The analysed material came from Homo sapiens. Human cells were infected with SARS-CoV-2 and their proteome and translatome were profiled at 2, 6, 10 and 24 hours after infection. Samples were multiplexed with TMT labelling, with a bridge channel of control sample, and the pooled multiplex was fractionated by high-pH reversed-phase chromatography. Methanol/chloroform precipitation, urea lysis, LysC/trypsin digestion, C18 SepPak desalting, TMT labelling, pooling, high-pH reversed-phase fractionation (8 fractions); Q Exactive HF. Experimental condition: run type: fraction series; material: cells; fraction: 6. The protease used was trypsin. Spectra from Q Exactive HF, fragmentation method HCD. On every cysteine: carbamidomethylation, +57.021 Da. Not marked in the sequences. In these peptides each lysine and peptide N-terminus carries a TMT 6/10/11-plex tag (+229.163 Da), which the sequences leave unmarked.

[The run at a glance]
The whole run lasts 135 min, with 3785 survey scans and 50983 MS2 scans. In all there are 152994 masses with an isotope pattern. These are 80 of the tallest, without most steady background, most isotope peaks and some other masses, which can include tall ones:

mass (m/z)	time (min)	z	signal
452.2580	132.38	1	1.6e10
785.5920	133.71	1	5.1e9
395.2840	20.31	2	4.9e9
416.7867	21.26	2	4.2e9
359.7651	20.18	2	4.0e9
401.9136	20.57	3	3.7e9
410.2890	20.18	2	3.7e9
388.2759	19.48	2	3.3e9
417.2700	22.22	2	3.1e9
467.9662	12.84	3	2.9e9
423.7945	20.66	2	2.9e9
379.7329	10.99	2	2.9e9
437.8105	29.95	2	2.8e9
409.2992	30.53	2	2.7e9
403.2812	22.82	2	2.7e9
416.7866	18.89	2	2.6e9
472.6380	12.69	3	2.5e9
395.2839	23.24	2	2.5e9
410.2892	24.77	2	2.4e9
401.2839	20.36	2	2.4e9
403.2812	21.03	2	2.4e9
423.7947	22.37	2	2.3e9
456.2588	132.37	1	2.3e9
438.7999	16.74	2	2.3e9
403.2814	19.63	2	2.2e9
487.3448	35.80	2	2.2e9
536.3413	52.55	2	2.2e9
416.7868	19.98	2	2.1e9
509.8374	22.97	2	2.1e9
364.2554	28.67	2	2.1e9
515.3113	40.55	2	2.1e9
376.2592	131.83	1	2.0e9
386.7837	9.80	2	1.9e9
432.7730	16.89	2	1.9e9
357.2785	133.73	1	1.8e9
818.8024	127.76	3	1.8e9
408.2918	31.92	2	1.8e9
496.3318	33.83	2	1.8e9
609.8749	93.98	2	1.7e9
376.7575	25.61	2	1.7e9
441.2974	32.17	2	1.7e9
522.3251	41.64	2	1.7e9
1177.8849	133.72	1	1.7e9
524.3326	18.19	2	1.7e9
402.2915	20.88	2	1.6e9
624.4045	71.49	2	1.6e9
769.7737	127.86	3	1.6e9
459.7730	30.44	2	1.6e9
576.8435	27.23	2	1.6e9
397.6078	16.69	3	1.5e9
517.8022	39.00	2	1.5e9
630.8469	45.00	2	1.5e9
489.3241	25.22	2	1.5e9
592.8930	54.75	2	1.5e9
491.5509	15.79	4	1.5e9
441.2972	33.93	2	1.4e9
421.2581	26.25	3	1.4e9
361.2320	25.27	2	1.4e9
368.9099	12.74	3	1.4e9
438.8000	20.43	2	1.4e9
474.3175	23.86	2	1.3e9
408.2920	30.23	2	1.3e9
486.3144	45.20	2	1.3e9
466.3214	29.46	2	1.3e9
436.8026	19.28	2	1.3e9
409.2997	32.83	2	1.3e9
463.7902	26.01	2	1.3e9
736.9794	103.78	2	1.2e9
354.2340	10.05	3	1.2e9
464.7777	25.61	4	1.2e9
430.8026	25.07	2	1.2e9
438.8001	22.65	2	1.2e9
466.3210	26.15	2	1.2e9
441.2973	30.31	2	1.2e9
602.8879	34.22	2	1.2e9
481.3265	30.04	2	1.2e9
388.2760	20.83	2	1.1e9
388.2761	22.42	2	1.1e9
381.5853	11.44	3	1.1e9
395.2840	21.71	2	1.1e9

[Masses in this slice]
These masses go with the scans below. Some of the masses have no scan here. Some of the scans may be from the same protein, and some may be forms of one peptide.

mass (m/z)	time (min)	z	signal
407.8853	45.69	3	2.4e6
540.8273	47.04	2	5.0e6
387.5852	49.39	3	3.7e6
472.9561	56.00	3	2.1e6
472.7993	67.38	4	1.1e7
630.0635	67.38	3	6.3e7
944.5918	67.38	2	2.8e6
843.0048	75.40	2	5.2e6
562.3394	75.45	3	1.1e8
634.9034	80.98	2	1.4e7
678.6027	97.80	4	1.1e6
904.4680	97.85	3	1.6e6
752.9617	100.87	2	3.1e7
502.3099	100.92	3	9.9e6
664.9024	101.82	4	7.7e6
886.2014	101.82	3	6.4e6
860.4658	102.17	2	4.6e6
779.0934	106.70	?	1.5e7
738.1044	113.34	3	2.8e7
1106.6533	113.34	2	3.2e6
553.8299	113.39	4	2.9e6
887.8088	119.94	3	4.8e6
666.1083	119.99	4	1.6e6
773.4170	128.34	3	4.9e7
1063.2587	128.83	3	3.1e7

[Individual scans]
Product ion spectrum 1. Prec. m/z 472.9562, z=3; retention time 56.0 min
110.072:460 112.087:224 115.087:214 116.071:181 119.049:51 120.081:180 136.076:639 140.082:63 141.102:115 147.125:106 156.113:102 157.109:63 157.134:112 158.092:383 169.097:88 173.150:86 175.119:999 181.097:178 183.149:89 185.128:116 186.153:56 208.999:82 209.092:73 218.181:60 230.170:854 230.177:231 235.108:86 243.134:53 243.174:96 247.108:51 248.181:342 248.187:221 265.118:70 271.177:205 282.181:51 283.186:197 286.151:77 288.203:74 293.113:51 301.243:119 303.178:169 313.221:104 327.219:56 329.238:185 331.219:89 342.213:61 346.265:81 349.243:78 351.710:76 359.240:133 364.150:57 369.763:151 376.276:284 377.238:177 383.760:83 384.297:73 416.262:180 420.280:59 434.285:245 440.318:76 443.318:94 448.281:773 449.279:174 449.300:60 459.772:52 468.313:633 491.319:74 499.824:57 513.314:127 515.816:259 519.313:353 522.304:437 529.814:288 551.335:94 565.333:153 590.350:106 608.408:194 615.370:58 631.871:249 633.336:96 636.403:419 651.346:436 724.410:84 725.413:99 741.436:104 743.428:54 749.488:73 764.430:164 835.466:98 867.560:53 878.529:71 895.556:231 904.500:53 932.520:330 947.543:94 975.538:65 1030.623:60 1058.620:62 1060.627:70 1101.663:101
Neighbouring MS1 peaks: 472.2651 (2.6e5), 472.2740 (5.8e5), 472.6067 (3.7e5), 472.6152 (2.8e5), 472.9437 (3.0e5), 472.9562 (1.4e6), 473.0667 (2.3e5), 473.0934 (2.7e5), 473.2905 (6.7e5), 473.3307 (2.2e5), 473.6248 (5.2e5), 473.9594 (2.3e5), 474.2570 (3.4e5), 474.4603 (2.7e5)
Top hit: VRPAIEYALR (very strong)
Source protein: Atrial natriuretic peptide receptor 3 (NPR3, P17342)
Ions assigned: R-NH3 immonium (112.09) | Y immonium (136.08) | int PA-CO (141.10) | y1-H2O (157.11) | int AI-CO (157.13) | y1-NH3 (158.09) | int PA (169.10) | y1 (175.12) | int AI (185.13) | tag ion (230.17) | int YA (235.11) | int IE (243.13) | b2²⁺ (243.17) | int EY-CO (265.12) | y2-NH3 (271.18) | int PAI (282.18) | b3-NH3²⁺ (283.19) | y2 (288.20) | int EY (293.11) | a1 (301.24) | b4²⁺ (327.22) | b1 (329.24) | y3-NH3 (342.21) | y3 (359.24) | int EYA (364.15) | b5²⁺ (383.76) | b6²⁺ (448.28) | b2-NH3 (468.31) | y4 (522.30) | b7²⁺ (529.81) | b8²⁺ (565.33) | y5-H2O (633.34) | b4-NH3 (636.40) | y5 (651.35) | b5-NH3 (749.49) | y6 (764.43) | y7 (835.47) | a6 (867.56) | b6-NH3 (878.53) | b6 (895.56) | y8 (932.52) | a7 (1030.62) | b7 (1058.62)

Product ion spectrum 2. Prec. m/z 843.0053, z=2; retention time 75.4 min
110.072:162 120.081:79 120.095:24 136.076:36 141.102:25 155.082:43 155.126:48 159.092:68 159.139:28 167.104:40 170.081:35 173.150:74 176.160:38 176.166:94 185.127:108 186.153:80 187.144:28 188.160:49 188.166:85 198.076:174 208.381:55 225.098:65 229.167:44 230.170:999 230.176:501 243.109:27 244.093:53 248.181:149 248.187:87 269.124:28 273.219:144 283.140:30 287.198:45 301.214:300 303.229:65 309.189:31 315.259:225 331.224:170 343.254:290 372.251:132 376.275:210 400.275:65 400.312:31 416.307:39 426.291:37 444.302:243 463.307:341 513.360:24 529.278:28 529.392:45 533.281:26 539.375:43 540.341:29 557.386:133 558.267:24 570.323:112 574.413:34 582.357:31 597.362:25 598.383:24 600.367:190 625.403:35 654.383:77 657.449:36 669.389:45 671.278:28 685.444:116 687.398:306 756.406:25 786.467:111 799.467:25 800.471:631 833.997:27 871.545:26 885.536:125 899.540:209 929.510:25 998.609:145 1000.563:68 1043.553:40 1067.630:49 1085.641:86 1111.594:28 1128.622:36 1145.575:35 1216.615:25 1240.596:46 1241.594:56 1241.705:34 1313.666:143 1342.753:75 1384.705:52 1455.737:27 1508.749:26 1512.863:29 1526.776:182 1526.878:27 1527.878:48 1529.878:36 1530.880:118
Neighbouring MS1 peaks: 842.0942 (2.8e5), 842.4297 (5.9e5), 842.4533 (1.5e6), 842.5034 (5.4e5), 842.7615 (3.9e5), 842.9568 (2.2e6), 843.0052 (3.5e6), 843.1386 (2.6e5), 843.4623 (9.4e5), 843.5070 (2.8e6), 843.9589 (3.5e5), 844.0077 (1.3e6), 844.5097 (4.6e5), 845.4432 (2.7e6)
Top hit: ITLQDVVSHSK (very strong)
Source protein: Ras GTPase-activating-like protein IQGAP1 (IQGAP1, P46940)
Ions assigned: H immonium (110.07) | int SH (225.10) | tag ion (230.17) | int QD (244.09) | a1 (315.26) | b1 (343.25) | y1 (376.28) | a2 (416.31) | b2-H2O (426.29) | b2 (444.30) | y2 (463.31) | a3 (529.39) | b3-H2O (539.38) | b3 (557.39) | y3-H2O (582.36) | y3 (600.37) | a4 (657.45) | y4-H2O (669.39) | b4 (685.44) | y4 (687.40) | y5 (786.47) | b5 (800.47) | precursor-H2O²⁺ (834.00) | a6 (871.55) | y6 (885.54) | b6 (899.54) | b7 (998.61) | y7 (1000.56) | b8-H2O (1067.63) | b8 (1085.64) | y8-NH3 (1111.59) | y8 (1128.62) | y9 (1241.71) | y10 (1342.75)

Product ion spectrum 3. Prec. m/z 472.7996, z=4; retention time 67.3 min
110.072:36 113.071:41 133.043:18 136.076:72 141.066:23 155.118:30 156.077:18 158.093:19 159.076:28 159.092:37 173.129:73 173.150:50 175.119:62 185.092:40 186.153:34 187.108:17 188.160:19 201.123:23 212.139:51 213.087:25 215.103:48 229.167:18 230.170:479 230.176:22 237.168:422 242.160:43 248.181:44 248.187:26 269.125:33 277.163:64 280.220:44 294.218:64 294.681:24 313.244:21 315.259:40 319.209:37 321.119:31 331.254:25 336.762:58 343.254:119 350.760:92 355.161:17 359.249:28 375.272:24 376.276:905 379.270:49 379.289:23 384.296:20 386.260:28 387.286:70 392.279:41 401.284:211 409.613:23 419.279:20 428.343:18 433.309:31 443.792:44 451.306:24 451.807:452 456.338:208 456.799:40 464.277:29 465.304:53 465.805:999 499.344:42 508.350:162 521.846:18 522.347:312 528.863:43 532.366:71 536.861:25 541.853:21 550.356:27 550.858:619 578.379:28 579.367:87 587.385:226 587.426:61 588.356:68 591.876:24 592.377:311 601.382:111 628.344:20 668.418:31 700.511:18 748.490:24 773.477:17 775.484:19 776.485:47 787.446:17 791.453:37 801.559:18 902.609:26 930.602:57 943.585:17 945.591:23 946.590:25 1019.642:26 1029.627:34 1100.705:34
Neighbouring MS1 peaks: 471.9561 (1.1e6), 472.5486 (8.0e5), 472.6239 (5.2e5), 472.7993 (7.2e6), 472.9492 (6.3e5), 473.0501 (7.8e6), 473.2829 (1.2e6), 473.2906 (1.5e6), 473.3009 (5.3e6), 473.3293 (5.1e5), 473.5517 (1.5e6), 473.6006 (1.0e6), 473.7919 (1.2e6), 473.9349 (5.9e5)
Top hit: KLTELGTVDPK (very strong)
Source protein: Ras GTPase-activating-like protein IQGAP1 (IQGAP1, P46940)
Ions assigned: int GT-H2O (141.07) | int GT (159.08) | int TV-CO (173.13) | int DP-CO (185.09) | int VD-CO (187.11) | int TV (201.12) | int DP (213.09) | int VD (215.10) | tag ion (230.17) | y2²⁺ (237.17) | b1²⁺ (294.22) | y3²⁺ (294.68) | b2²⁺ (350.76) | y1-NH3 (359.25) | y1 (376.28) | b3-H2O²⁺ (392.28) | b3²⁺ (401.28) | b4-H2O²⁺ (456.80) | b4²⁺ (465.81) | b5²⁺ (522.35) | b6-H2O²⁺ (541.85) | b6²⁺ (550.86) | b1 (587.43) | y3 (588.36) | b7-H2O²⁺ (592.38) | b7²⁺ (601.38) | b2 (700.51) | b3 (801.56) | a4 (902.61) | b4 (930.60) | b6 (1100.71)

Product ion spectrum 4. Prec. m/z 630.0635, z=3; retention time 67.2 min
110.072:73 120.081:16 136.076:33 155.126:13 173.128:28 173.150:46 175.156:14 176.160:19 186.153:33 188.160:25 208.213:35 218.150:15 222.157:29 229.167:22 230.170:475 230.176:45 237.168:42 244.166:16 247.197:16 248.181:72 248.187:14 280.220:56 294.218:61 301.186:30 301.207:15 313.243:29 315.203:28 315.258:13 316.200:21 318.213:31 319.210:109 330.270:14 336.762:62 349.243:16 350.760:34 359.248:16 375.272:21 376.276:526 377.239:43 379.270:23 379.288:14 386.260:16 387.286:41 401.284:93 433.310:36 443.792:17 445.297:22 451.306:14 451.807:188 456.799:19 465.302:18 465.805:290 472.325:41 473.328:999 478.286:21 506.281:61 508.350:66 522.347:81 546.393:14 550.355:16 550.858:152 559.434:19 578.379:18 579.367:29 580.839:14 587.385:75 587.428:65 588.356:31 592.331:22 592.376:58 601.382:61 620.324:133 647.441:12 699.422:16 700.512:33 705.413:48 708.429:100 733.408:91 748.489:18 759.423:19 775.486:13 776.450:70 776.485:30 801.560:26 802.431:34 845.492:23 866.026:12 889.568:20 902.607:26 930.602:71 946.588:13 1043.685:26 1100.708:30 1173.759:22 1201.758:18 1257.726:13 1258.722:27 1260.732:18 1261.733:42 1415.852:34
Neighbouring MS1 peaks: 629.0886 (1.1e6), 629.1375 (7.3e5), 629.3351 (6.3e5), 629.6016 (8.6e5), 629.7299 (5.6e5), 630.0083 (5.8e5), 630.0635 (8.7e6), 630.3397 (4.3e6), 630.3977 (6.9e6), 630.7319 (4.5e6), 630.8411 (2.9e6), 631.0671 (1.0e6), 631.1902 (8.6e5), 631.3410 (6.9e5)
The same neutral mass as scan 3, in a different charge state and at about the same time. Recurring here: scan 3's b4²⁺, b5²⁺, b6, b6²⁺, b7²⁺, y1, y2²⁺ and y3.
Top hit: KLTELGTVDPK (very strong)
Source protein: Ras GTPase-activating-like protein IQGAP1 (IQGAP1, P46940)
Ions assigned: tag ion (230.17) | y2²⁺ (237.17) | b1²⁺ (294.22) | b2²⁺ (350.76) | y1-NH3 (359.25) | y1 (376.28) | b3²⁺ (401.28) | b4-H2O²⁺ (456.80) | b4²⁺ (465.81) | y2 (473.33) | b5²⁺ (522.35) | b6²⁺ (550.86) | a1 (559.43) | b1 (587.43) | y3 (588.36) | b7-H2O²⁺ (592.38) | b7²⁺ (601.38) | b9-H2O²⁺ (699.42) | b2 (700.51) | b9²⁺ (708.43) | b3 (801.56) | y6 (845.49) | a4 (902.61) | b4 (930.60) | b5 (1043.69) | b6 (1100.71) | a7 (1173.76) | b7 (1201.76) | b9 (1415.85)

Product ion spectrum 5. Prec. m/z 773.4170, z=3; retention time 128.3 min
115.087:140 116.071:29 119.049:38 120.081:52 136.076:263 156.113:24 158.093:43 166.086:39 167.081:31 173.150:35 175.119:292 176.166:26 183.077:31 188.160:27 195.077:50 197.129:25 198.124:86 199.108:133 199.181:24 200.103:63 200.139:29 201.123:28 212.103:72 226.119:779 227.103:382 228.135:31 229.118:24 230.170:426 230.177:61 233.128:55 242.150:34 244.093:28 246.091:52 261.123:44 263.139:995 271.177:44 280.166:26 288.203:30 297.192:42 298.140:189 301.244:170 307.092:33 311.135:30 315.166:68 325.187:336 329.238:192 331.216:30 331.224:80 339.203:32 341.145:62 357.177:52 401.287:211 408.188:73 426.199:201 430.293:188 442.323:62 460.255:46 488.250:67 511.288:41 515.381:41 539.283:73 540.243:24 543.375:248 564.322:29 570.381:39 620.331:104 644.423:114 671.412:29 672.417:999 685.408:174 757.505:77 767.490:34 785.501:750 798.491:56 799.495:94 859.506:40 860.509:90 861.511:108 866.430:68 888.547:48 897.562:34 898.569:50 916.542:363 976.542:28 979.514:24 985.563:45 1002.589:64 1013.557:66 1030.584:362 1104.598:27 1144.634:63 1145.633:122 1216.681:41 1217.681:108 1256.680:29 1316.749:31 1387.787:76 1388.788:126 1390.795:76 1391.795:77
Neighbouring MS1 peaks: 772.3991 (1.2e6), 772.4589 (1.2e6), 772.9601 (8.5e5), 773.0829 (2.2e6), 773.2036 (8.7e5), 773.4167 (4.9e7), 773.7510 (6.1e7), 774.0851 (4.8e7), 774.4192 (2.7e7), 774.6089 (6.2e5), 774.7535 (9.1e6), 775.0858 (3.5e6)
Top hit: TVLELMNPEAQLPQVYPF (very strong)
Source protein: Ras GTPase-activating-like protein IQGAP1 (IQGAP1, P46940)
Ions assigned: F immonium (120.08) | Y immonium (136.08) | y1 (166.09) | tag ion (230.17) | y2 (263.14) | int PEA (298.14) | int PQV (325.19) | b1 (331.22) | int QLP (339.20) | int NPE (341.15) | y3 (426.20) | b2 (430.29) | int PQVY (488.25) | a3 (515.38) | int PEAQL (539.28) | b3 (543.38) | a4 (644.42) | b4 (672.42) | a5 (757.51) | b5-H2O (767.49) | b5 (785.50) | a6 (888.55) | b6 (916.54) | a7 (1002.59) | b7-NH3 (1013.56) | b7 (1030.58) | b9 (1256.68)

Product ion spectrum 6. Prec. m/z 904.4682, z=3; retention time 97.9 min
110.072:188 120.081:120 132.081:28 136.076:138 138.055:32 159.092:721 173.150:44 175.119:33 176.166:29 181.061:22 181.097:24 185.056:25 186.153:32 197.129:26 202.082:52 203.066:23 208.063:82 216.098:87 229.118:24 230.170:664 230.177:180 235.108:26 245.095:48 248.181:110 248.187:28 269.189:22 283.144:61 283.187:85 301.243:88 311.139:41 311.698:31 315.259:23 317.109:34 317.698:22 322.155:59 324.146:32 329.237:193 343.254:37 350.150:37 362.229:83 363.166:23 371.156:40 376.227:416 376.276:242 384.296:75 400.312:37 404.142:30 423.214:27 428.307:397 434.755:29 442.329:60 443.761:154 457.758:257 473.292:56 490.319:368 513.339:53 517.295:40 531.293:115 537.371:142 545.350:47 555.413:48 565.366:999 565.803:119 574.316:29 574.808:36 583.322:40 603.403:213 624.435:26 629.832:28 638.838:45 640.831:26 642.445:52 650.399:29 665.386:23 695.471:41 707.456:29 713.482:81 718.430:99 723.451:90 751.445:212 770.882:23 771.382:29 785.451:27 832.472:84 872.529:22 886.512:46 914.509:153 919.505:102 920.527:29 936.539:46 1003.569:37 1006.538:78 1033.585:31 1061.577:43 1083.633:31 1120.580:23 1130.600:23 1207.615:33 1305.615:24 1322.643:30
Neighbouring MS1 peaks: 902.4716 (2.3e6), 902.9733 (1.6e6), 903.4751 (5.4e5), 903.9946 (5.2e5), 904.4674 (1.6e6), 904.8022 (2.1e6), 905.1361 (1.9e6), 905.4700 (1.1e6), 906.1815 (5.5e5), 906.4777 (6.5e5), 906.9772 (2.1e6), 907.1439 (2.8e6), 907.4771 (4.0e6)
Top hit: VVHWYFSQLDSNSSNDINK (very strong)
Source protein: SPARC-related modular calcium-binding protein 1 (SMOC1, Q9H4F8)
Ions assigned: H immonium (110.07) | F immonium (120.08) | Y immonium (136.08) | W immonium (159.09) | int DS-H2O (185.06) | int SN (202.08) | int DS (203.07) | int SQ (216.10) | int LD (229.12) | tag ion (230.17) | int FS (235.11) | int YF-CO (283.14) | b3²⁺ (283.19) | a1 (301.24) | int YF (311.14) | int DSN (317.11) | int WY-CO (322.16) | int HW (324.15) | b1 (329.24) | int WY (350.15) | int FSQ (363.17) | b4²⁺ (376.23) | y1 (376.28) | a2 (400.31) | int DSNS (404.14) | int VHW (423.21) | b2 (428.31) | b5²⁺ (457.76) | y2-NH3 (473.29) | y2 (490.32) | b6²⁺ (531.29) | a3 (537.37) | b3 (565.37) | b7-H2O²⁺ (565.80) | b7²⁺ (574.81) | y3 (603.40) | b8-H2O²⁺ (629.83) | b8²⁺ (638.84) | y4 (718.43) | a4 (723.45) | b4 (751.45) | y5 (832.47) | a5 (886.51) | b5 (914.51) | y6 (919.51) | y7 (1006.54) | a6 (1033.59) | b6 (1061.58) | y8 (1120.58) | b7-H2O (1130.60) | y9 (1207.62) | y10-NH3 (1305.62) | y10 (1322.64)

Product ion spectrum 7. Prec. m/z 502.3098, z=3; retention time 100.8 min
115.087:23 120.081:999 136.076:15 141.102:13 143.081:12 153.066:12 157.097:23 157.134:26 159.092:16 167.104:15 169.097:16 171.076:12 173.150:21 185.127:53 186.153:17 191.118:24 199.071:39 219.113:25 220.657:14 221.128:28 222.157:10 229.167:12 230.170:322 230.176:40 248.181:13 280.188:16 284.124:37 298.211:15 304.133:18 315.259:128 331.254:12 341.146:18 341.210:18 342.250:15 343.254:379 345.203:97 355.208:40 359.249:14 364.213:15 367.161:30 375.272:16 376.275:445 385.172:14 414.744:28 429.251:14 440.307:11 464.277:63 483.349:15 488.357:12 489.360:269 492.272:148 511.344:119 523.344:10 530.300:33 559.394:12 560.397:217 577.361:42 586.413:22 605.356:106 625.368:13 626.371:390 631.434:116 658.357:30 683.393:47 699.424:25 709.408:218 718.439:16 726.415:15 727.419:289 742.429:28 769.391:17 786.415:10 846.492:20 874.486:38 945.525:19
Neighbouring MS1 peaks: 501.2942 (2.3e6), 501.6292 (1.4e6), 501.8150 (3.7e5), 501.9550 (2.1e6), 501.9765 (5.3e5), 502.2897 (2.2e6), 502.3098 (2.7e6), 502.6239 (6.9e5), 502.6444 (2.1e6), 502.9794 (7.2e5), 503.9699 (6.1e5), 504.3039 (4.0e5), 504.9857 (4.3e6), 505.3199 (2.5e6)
Top hit: IPADTFAALK (very strong)
Source protein: Ras GTPase-activating-like protein IQGAP1 (IQGAP1, P46940)
Ions assigned: int AA-CO (115.09) | F immonium (120.08) | int PA-CO (141.10) | int AA (143.08) | int AL-CO (157.13) | int PA (169.10) | int AL (185.13) | int FA-CO (191.12) | int FA (219.11) | tag ion (230.17) | int PAD (284.12) | a1 (315.26) | b1 (343.25) | y1-NH3 (359.25) | y1 (376.28) | int PADT (385.17) | b2 (440.31) | a3 (483.35) | y2 (489.36) | b3 (511.34) | y3 (560.40) | b4 (626.37) | y4 (631.43) | a5 (699.42) | b5-H2O (709.41) | b5 (727.42) | a6 (846.49) | b6 (874.49) | b7 (945.53)

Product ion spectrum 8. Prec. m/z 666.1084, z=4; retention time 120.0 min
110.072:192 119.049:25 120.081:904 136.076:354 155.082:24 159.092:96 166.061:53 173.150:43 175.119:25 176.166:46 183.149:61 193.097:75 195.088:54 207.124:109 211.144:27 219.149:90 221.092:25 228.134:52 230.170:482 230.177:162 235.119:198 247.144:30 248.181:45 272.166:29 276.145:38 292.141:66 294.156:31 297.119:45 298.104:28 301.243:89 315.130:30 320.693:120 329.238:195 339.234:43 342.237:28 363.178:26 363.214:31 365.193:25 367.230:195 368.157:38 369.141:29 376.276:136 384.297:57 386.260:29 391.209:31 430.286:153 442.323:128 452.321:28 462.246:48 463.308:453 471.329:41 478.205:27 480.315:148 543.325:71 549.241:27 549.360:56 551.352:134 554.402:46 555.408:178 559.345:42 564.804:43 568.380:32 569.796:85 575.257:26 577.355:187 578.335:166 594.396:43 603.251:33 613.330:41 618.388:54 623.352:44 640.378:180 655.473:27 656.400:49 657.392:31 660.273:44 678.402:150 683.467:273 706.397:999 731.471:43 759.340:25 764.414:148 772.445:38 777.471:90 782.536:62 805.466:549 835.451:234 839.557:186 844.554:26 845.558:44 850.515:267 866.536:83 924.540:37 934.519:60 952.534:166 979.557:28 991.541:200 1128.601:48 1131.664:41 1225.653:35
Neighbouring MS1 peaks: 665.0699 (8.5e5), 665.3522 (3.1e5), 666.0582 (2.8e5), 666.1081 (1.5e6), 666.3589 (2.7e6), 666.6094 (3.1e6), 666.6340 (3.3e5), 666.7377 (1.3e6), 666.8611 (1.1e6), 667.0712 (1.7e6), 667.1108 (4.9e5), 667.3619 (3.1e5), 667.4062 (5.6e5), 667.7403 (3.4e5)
Top hit: VTFEVFVQADAPHGVAWDSK (very strong)
Source protein: Ubiquitin carboxyl-terminal hydrolase 7 (USP7, Q93009)
Ions assigned: H immonium (110.07) | F immonium (120.08) | W immonium (159.09) | int HG (195.09) | int PH-CO (207.12) | int VF-CO (219.15) | int VQ (228.13) | tag ion (230.17) | int PH (235.12) | int VF (247.14) | int PHG (292.14) | int HGV (294.16) | a1 (301.24) | int QAD (315.13) | b1 (329.24) | int APHG (363.18) | int HGVA (365.19) | y1 (376.28) | int PHGV (391.21) | b2 (430.29) | int PHGVA (462.25) | y2 (463.31) | a3 (549.36) | b3-H2O (559.35) | y8²⁺ (564.80) | b3 (577.36) | y3 (578.34) | y9²⁺ (613.33) | a4 (678.40) | b4 (706.40) | y4 (764.41) | a5 (777.47) | b5 (805.47) | y5 (835.45) | a6 (924.54) | y6 (934.52) | b6 (952.53) | y7 (991.54) | y8 (1128.60) | y9 (1225.65)

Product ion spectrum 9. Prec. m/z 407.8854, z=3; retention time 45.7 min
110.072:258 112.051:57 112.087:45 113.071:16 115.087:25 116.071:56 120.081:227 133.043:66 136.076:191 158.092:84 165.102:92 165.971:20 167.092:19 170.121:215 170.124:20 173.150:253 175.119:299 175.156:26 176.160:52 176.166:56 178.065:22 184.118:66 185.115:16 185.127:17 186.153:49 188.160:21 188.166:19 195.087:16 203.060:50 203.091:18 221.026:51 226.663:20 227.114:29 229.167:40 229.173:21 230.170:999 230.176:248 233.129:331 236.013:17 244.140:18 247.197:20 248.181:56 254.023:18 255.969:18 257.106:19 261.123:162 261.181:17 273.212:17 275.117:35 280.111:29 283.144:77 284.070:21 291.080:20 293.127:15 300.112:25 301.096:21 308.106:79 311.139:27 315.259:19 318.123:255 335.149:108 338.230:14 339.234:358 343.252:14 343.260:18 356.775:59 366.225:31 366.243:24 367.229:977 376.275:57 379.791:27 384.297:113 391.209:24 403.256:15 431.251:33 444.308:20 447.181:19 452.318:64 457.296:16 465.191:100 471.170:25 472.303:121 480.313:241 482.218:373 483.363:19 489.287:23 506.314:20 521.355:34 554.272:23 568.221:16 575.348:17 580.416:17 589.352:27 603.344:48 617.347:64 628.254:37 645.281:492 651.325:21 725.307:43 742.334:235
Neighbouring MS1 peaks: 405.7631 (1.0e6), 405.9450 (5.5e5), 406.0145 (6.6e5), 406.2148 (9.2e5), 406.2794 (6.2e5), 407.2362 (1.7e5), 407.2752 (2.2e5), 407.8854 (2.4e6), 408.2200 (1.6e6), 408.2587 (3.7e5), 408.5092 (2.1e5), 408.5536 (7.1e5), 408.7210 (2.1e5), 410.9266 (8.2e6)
Top hit: HLPYFCR (very strong)
Source protein: Riboflavin kinase (RFK, Q969G6)
Ions assigned: H immonium (110.07) | R-NH3 immonium (112.09) | F immonium (120.08) | C(cam) immonium (133.04) | Y immonium (136.08) | y1-NH3 (158.09) | y1 (175.12) | b1²⁺ (184.12) | tag ion (230.17) | int PY-CO (233.13) | int PY (261.12) | int FC-CO (280.11) | int YF-CO (283.14) | int FC (308.11) | int YF (311.14) | y2-NH3 (318.12) | y2 (335.15) | a1 (339.23) | b1 (367.23) | a2 (452.32) | y3-NH3 (465.19) | int YFC (471.17) | b2 (480.31) | y3 (482.22) | int PYFC (568.22) | y4-NH3 (628.25) | y4 (645.28) | y5-NH3 (725.31) | y5 (742.33)

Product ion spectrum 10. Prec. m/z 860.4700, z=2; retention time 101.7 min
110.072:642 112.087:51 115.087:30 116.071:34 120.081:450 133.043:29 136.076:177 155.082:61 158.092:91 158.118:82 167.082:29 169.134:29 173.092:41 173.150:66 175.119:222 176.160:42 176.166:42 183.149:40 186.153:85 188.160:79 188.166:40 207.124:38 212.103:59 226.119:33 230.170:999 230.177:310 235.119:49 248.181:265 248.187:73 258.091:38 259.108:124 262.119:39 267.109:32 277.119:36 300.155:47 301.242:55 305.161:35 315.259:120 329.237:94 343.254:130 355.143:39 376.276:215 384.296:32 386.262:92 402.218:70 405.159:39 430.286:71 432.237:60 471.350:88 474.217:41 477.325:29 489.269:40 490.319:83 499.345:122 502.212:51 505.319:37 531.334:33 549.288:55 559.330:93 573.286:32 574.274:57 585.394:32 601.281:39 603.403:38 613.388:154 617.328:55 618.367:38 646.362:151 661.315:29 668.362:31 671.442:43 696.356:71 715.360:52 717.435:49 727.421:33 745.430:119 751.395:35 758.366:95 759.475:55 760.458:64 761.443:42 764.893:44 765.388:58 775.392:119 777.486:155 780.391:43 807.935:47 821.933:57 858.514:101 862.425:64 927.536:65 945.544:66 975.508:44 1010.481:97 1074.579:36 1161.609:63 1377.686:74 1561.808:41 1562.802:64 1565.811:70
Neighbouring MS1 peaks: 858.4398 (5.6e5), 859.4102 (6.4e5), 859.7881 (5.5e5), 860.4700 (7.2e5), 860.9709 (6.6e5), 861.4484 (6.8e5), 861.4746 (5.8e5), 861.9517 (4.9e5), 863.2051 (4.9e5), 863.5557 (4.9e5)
Top hit: LSESVLSPPCFVR (very strong)
Source protein: Ubiquitin carboxyl-terminal hydrolase 7 (USP7, Q93009)
Ions assigned: R-NH3 immonium (112.09) | F immonium (120.08) | C(cam) immonium (133.04) | y1-NH3 (158.09) | y1 (175.12) | tag ion (230.17) | a1 (315.26) | b1 (343.25) | int PPC (355.14) | int PCF (405.16) | b2 (430.29) | int PPCF (502.21) | a3 (531.33) | b3 (559.33) | int PPCFV (601.28) | a4 (618.37) | b4 (646.36) | y5-NH3 (661.32) | a5 (717.44) | b5-H2O (727.42) | b5 (745.43) | y6-NH3 (758.37) | y6 (775.39) | b6 (858.51) | y7 (862.43) | b7-H2O (927.54) | b7 (945.54) | y8 (975.51) | y9 (1074.58) | y10 (1161.61) | y12 (1377.69)

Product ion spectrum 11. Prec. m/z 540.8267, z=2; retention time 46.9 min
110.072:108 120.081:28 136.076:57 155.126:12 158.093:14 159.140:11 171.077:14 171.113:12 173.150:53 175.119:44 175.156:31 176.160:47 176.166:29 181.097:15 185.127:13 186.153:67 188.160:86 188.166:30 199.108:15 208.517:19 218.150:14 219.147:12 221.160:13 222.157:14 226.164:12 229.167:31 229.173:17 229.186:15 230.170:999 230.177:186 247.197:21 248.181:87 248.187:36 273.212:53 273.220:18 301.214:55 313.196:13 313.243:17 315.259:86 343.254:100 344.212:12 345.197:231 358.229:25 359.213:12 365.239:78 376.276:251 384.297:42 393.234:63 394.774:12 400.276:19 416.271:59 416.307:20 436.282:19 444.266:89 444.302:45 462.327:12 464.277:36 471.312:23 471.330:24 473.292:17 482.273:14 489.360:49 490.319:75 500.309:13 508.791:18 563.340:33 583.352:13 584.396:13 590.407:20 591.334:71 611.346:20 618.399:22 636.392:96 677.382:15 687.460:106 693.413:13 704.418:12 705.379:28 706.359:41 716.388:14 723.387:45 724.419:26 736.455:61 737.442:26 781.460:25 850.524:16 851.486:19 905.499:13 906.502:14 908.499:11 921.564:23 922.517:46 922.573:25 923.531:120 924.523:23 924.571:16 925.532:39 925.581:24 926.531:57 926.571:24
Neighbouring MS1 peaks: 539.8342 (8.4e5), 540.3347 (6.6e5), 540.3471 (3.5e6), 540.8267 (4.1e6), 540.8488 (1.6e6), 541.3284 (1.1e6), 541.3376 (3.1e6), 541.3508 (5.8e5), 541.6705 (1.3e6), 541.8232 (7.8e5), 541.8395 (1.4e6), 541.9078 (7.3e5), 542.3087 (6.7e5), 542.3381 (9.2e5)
Top hit: none found

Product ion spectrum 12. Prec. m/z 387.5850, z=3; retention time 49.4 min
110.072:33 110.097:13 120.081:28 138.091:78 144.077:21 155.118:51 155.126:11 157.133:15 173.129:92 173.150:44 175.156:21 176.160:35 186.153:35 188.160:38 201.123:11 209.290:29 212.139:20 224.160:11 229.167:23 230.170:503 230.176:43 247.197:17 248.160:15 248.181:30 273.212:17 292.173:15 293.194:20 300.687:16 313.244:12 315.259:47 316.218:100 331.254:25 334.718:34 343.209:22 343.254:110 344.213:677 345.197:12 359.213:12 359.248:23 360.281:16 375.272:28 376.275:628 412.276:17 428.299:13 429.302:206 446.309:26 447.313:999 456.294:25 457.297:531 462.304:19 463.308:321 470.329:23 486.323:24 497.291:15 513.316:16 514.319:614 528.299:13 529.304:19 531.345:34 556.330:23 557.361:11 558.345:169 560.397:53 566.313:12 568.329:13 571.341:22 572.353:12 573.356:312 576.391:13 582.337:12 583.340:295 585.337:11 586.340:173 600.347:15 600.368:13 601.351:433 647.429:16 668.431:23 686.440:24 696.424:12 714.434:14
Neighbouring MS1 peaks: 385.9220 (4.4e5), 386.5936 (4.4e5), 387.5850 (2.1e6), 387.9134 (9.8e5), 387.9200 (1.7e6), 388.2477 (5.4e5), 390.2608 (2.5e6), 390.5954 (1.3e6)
Top hit: NLGSIAK (very strong)
Source protein: Ras GTPase-activating-like protein IQGAP1 (IQGAP1, P46940)
Ions assigned: int SI-CO (173.13) | int SI (201.12) | y2²⁺ (224.16) | tag ion (230.17) | a1 (316.22) | b1 (344.21) | y1-NH3 (359.25) | y1 (376.28) | a2 (429.30) | y2 (447.31) | b2 (457.30) | a3 (486.32) | b3-NH3 (497.29) | b3 (514.32) | y3 (560.40) | a4 (573.36) | b4-H2O (583.34) | b4 (601.35) | y4 (647.43) | y5-H2O (686.44) | b5-H2O (696.42) | b5 (714.43)

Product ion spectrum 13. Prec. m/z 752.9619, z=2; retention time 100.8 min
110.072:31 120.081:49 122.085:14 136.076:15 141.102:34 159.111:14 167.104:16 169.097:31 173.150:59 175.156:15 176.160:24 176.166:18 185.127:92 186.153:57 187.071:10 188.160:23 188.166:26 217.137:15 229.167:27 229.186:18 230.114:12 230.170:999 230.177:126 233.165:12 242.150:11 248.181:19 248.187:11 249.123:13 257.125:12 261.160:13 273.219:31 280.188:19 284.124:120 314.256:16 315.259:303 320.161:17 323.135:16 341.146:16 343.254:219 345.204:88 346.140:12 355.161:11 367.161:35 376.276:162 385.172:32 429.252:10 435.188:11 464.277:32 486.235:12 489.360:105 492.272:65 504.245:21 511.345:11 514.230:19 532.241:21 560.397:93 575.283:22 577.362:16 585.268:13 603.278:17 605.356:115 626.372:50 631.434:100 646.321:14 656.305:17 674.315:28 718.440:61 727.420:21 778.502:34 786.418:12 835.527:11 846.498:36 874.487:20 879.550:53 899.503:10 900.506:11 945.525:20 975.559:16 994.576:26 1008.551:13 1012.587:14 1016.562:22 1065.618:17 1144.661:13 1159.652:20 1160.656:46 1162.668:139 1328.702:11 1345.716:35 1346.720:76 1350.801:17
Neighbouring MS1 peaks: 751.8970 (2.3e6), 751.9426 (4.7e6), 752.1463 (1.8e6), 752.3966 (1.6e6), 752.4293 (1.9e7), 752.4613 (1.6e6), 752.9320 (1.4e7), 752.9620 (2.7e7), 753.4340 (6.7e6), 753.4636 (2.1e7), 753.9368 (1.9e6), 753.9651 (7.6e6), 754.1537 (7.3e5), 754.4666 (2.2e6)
The same neutral mass as scan 7, at another charge and at about the same time. Shared peaks include that scan's b4, b5, b6, b7, y1, y2, y3 and y4.
Top hit: IPADTFAALK (very strong)
Source protein: Ras GTPase-activating-like protein IQGAP1 (IQGAP1, P46940)
Ions assigned: F immonium (120.08) | tag ion (230.17) | int PAD (284.12) | a1 (315.26) | int TFA (320.16) | b1 (343.25) | y1 (376.28) | int PADT (385.17) | int ADTF (435.19) | y2 (489.36) | b3 (511.35) | int PADTF (532.24) | y3 (560.40) | int PADTFA (603.28) | b4 (626.37) | y4 (631.43) | b5 (727.42) | y5 (778.50) | a6 (846.50) | b6 (874.49) | y6 (879.55) | b7 (945.53) | y7 (994.58) | b8 (1016.56) | y8 (1065.62) | y9-H2O (1144.66) | y9 (1162.67)

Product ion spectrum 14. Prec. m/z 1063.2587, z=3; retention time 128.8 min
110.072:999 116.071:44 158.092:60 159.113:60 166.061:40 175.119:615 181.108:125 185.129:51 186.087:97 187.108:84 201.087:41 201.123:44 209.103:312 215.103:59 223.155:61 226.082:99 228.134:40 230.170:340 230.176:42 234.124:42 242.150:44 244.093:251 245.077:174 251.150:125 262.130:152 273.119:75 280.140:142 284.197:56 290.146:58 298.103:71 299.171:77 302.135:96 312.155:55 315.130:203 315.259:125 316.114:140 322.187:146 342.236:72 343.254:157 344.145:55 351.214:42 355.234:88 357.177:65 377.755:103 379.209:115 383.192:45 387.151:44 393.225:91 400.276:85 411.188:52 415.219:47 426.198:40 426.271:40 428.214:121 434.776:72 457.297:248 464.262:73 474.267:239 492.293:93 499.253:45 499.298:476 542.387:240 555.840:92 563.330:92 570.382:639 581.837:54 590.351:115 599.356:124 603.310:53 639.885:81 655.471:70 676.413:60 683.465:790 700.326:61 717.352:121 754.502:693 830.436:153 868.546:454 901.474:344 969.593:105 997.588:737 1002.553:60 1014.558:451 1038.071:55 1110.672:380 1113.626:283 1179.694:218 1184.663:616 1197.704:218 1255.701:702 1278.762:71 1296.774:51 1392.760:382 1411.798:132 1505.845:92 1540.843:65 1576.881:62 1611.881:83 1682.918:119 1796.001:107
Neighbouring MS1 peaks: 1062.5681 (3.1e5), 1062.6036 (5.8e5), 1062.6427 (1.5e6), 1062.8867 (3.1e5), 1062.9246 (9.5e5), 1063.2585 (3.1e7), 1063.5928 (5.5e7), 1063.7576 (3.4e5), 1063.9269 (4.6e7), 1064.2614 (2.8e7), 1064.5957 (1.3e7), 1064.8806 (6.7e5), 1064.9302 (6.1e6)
Top hit: IGGILANELSVDEAALHAAVIAINEAIDR (very strong)
Source protein: Ras GTPase-activating-like protein IQGAP1 (IQGAP1, P46940)
Ions assigned: H immonium (110.07) | y1-NH3 (158.09) | int SV-CO (159.11) | y1 (175.12) | int HA-CO (181.11) | int LA (185.13) | int AN (186.09) | int SV (187.11) | int EA (201.09) | int LS (201.12) | int HA (209.10) | int VD (215.10) | int LH-CO (223.16) | int NE-H2O (226.08) | int IN (228.13) | tag ion (230.17) | int AAV (242.15) | int NE (244.09) | int DE (245.08) | int LH (251.15) | y2-NH3 (273.12) | int HAA (280.14) | int GIL (284.20) | y2 (290.15) | int DEA-H2O (298.10) | int LAN (299.17) | int SVD (302.14) | int ANE (315.13) | a1 (315.26) | int DEA (316.11) | int ALH (322.19) | b1 (343.25) | int VDE (344.15) | int GILA (355.23) | int NEL (357.18) | int HAAV (379.21) | int DEAA (387.15) | int AALH (393.23) | b2 (400.28) | int LSVD (415.22) | int LANE (428.21) | b3 (457.30) | y4 (474.27) | a4 (542.39) | b4 (570.38) | y5 (603.31) | a5 (655.47) | b5 (683.47) | y6-NH3 (700.33) | y6 (717.35) | b6 (754.50) | y7 (830.44) | b7 (868.55) | y8 (901.47) | a8 (969.59) | b8 (997.59) | b18²⁺ (1002.55) | y9 (1014.56) | b19²⁺ (1038.07) | b9 (1110.67) | y10 (1113.63) | b10-H2O (1179.69) | y11 (1184.66) | b10 (1197.70) | y12 (1255.70) | b11-H2O (1278.76) | b11 (1296.77) | y13 (1392.76) | b12 (1411.80) | y14 (1505.85) | b13 (1540.84) | y15 (1576.88) | b14 (1611.88) | b15 (1682.92) | b16 (1796.00)

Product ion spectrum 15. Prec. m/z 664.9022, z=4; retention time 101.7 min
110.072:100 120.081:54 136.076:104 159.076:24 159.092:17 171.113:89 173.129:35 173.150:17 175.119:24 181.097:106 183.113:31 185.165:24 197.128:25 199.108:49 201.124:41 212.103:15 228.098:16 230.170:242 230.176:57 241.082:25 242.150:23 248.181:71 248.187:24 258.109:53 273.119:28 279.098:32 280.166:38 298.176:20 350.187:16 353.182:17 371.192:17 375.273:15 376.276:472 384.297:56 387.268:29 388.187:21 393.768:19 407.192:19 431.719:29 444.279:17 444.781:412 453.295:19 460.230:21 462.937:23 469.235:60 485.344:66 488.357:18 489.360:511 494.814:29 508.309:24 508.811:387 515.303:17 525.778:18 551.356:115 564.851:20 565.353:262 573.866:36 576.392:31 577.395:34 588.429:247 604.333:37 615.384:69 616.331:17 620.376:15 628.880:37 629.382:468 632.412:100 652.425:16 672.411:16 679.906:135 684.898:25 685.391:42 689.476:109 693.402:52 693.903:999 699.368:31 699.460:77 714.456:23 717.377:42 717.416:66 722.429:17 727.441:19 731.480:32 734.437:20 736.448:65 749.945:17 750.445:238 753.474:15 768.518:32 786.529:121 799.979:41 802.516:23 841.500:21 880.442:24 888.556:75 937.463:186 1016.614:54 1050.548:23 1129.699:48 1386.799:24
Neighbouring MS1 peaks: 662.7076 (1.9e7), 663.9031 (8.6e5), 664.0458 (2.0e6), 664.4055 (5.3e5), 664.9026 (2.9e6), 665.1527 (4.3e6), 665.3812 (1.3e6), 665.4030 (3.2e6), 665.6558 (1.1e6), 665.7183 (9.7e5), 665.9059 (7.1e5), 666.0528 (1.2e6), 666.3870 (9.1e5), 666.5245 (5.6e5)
Top hit: SKVDQIQEIVTGNPTVIK (very strong)
Source protein: Ras GTPase-activating-like protein IQGAP1 (IQGAP1, P46940)
Ions assigned: int TG (159.08) | int PT-CO (171.11) | int VT-CO (173.13) | int PT-H2O (181.10) | int VT-H2O (183.11) | int PT (199.11) | int VT (201.12) | int NP (212.10) | tag ion (230.17) | int QI (242.15) | int QE (258.11) | int TGN (273.12) | int PTV-H2O (280.17) | int PTV (298.18) | int IQE-H2O (353.18) | int IQE (371.19) | y1 (376.28) | b3²⁺ (387.27) | y5²⁺ (393.77) | b4²⁺ (444.78) | y2 (489.36) | b5²⁺ (508.81) | b6²⁺ (565.35) | y3 (588.43) | b7-H2O²⁺ (620.38) | b7²⁺ (629.38) | b8-H2O²⁺ (684.90) | b8-NH3²⁺ (685.39) | y4 (689.48) | b8²⁺ (693.90) | b9²⁺ (750.45) | y5-H2O (768.52) | y5 (786.53) | b10²⁺ (799.98) | b11-H2O²⁺ (841.50) | b4 (888.56) | b5 (1016.61) | b6 (1129.70) | b8 (1386.80)

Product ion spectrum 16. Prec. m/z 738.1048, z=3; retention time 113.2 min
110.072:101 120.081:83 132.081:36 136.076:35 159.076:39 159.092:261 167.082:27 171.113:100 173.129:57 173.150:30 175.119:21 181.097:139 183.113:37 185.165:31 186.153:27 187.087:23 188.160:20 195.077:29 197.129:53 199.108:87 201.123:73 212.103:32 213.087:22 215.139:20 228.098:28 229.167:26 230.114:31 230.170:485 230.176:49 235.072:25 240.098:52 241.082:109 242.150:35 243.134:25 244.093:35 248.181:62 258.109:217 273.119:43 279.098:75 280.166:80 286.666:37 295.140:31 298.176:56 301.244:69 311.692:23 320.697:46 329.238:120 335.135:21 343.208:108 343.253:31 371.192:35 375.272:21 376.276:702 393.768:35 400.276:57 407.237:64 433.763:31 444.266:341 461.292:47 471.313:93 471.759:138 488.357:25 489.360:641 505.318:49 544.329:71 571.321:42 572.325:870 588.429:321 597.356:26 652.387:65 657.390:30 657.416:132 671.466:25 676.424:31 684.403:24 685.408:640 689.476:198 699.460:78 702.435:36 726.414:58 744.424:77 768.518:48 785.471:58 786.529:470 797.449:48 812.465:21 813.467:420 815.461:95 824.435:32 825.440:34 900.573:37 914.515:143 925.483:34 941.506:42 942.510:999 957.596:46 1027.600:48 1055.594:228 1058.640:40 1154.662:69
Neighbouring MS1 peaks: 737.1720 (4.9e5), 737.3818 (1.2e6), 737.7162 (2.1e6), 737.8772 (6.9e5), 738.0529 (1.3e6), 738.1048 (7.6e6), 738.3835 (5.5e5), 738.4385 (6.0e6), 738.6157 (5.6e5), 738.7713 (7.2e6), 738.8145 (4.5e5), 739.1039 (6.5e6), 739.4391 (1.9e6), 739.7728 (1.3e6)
Against scan 15, this peptide measures about 444.29 Da lighter. Recurring here: that scan's y1, y2, y3, y4, y5 and y5²⁺. Shifted by that mass: that scan's b4 to 444.27 (b2 here), b5 to 572.33 (b3 here), b6 to 685.41 (b4 here), b8 to 942.51 (b6 here).
Top hit: VDQIQEIVTGNPTVIK (very strong)
Source protein: Ras GTPase-activating-like protein IQGAP1 (IQGAP1, P46940)
Ions assigned: int TG (159.08) | int PT-CO (171.11) | int VT-CO (173.13) | int PT-H2O (181.10) | int VT-H2O (183.11) | int PT (199.11) | int VT (201.12) | int NP (212.10) | int EI-CO (215.14) | int QE-CO (230.11) | tag ion (230.17) | int QE-H2O (240.10) | int QI (242.15) | int EI (243.13) | int DQ (244.09) | int QE (258.11) | int TGN (273.12) | int PTV-H2O (280.17) | int PTV (298.18) | a1 (301.24) | b1 (329.24) | int IQE (371.19) | y1 (376.28) | y5²⁺ (393.77) | b2 (444.27) | y2 (489.36) | a3 (544.33) | b3 (572.33) | y3 (588.43) | a4 (657.42) | y4-H2O (671.47) | b4 (685.41) | y4 (689.48) | y5-H2O (768.52) | a5 (785.47) | y5 (786.53) | b5 (813.47) | y6 (900.57) | a6 (914.52) | b6-NH3 (925.48) | b6 (942.51) | y7 (957.60) | a7 (1027.60) | b7 (1055.59) | y8 (1058.64) | b8 (1154.66)

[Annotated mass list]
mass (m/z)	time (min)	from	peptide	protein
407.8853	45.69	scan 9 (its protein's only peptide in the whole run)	HLPYFCR	RFK (rests on one peptide)
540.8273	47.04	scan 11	unknown	-
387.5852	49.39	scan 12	NLGSIAK	IQGAP1
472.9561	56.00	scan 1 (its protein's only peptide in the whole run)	VRPAIEYALR	NPR3 (rests on one peptide)
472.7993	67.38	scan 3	KLTELGTVDPK	IQGAP1
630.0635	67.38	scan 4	KLTELGTVDPK	IQGAP1
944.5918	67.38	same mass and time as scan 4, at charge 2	KLTELGTVDPK	IQGAP1
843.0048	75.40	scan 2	ITLQDVVSHSK	IQGAP1
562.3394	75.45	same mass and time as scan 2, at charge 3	ITLQDVVSHSK	IQGAP1
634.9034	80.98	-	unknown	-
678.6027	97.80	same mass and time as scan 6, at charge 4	VVHWYFSQLDSNSSNDINK	SMOC1
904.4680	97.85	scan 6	VVHWYFSQLDSNSSNDINK	SMOC1
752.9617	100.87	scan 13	IPADTFAALK	IQGAP1
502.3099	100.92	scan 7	IPADTFAALK	IQGAP1
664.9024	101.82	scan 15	SKVDQIQEIVTGNPTVIK	IQGAP1
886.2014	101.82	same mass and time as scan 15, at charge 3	SKVDQIQEIVTGNPTVIK	IQGAP1
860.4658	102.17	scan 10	LSESVLSPPCFVR	USP7
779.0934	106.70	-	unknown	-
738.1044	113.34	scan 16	VDQIQEIVTGNPTVIK	IQGAP1
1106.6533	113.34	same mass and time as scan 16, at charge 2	VDQIQEIVTGNPTVIK	IQGAP1
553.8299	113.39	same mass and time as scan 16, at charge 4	VDQIQEIVTGNPTVIK	IQGAP1
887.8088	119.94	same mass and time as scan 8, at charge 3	VTFEVFVQADAPHGVAWDSK	USP7
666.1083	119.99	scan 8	VTFEVFVQADAPHGVAWDSK	USP7
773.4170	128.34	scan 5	TVLELMNPEAQLPQVYPF	IQGAP1
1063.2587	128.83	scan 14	IGGILANELSVDEAALHAAVIAINEAIDR	IQGAP1

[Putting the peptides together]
- Scans 2, 3, 4, 5, 7, 12, 13, 14, 15 and 16: 8 peptides of Ras GTPase-activating-like protein IQGAP1 (IQGAP1, P46940). These scans cover residues 202-230, 232-241, 407-424, 925-935, 1036-1053, 1224-1230 and 1465-1475 of its 1657 residues.
- Scans 8 and 10: 2 peptides of Ubiquitin carboxyl-terminal hydrolase 7 (USP7, Q93009). These scans cover residues 81-93 and 189-208 of its 1102 residues.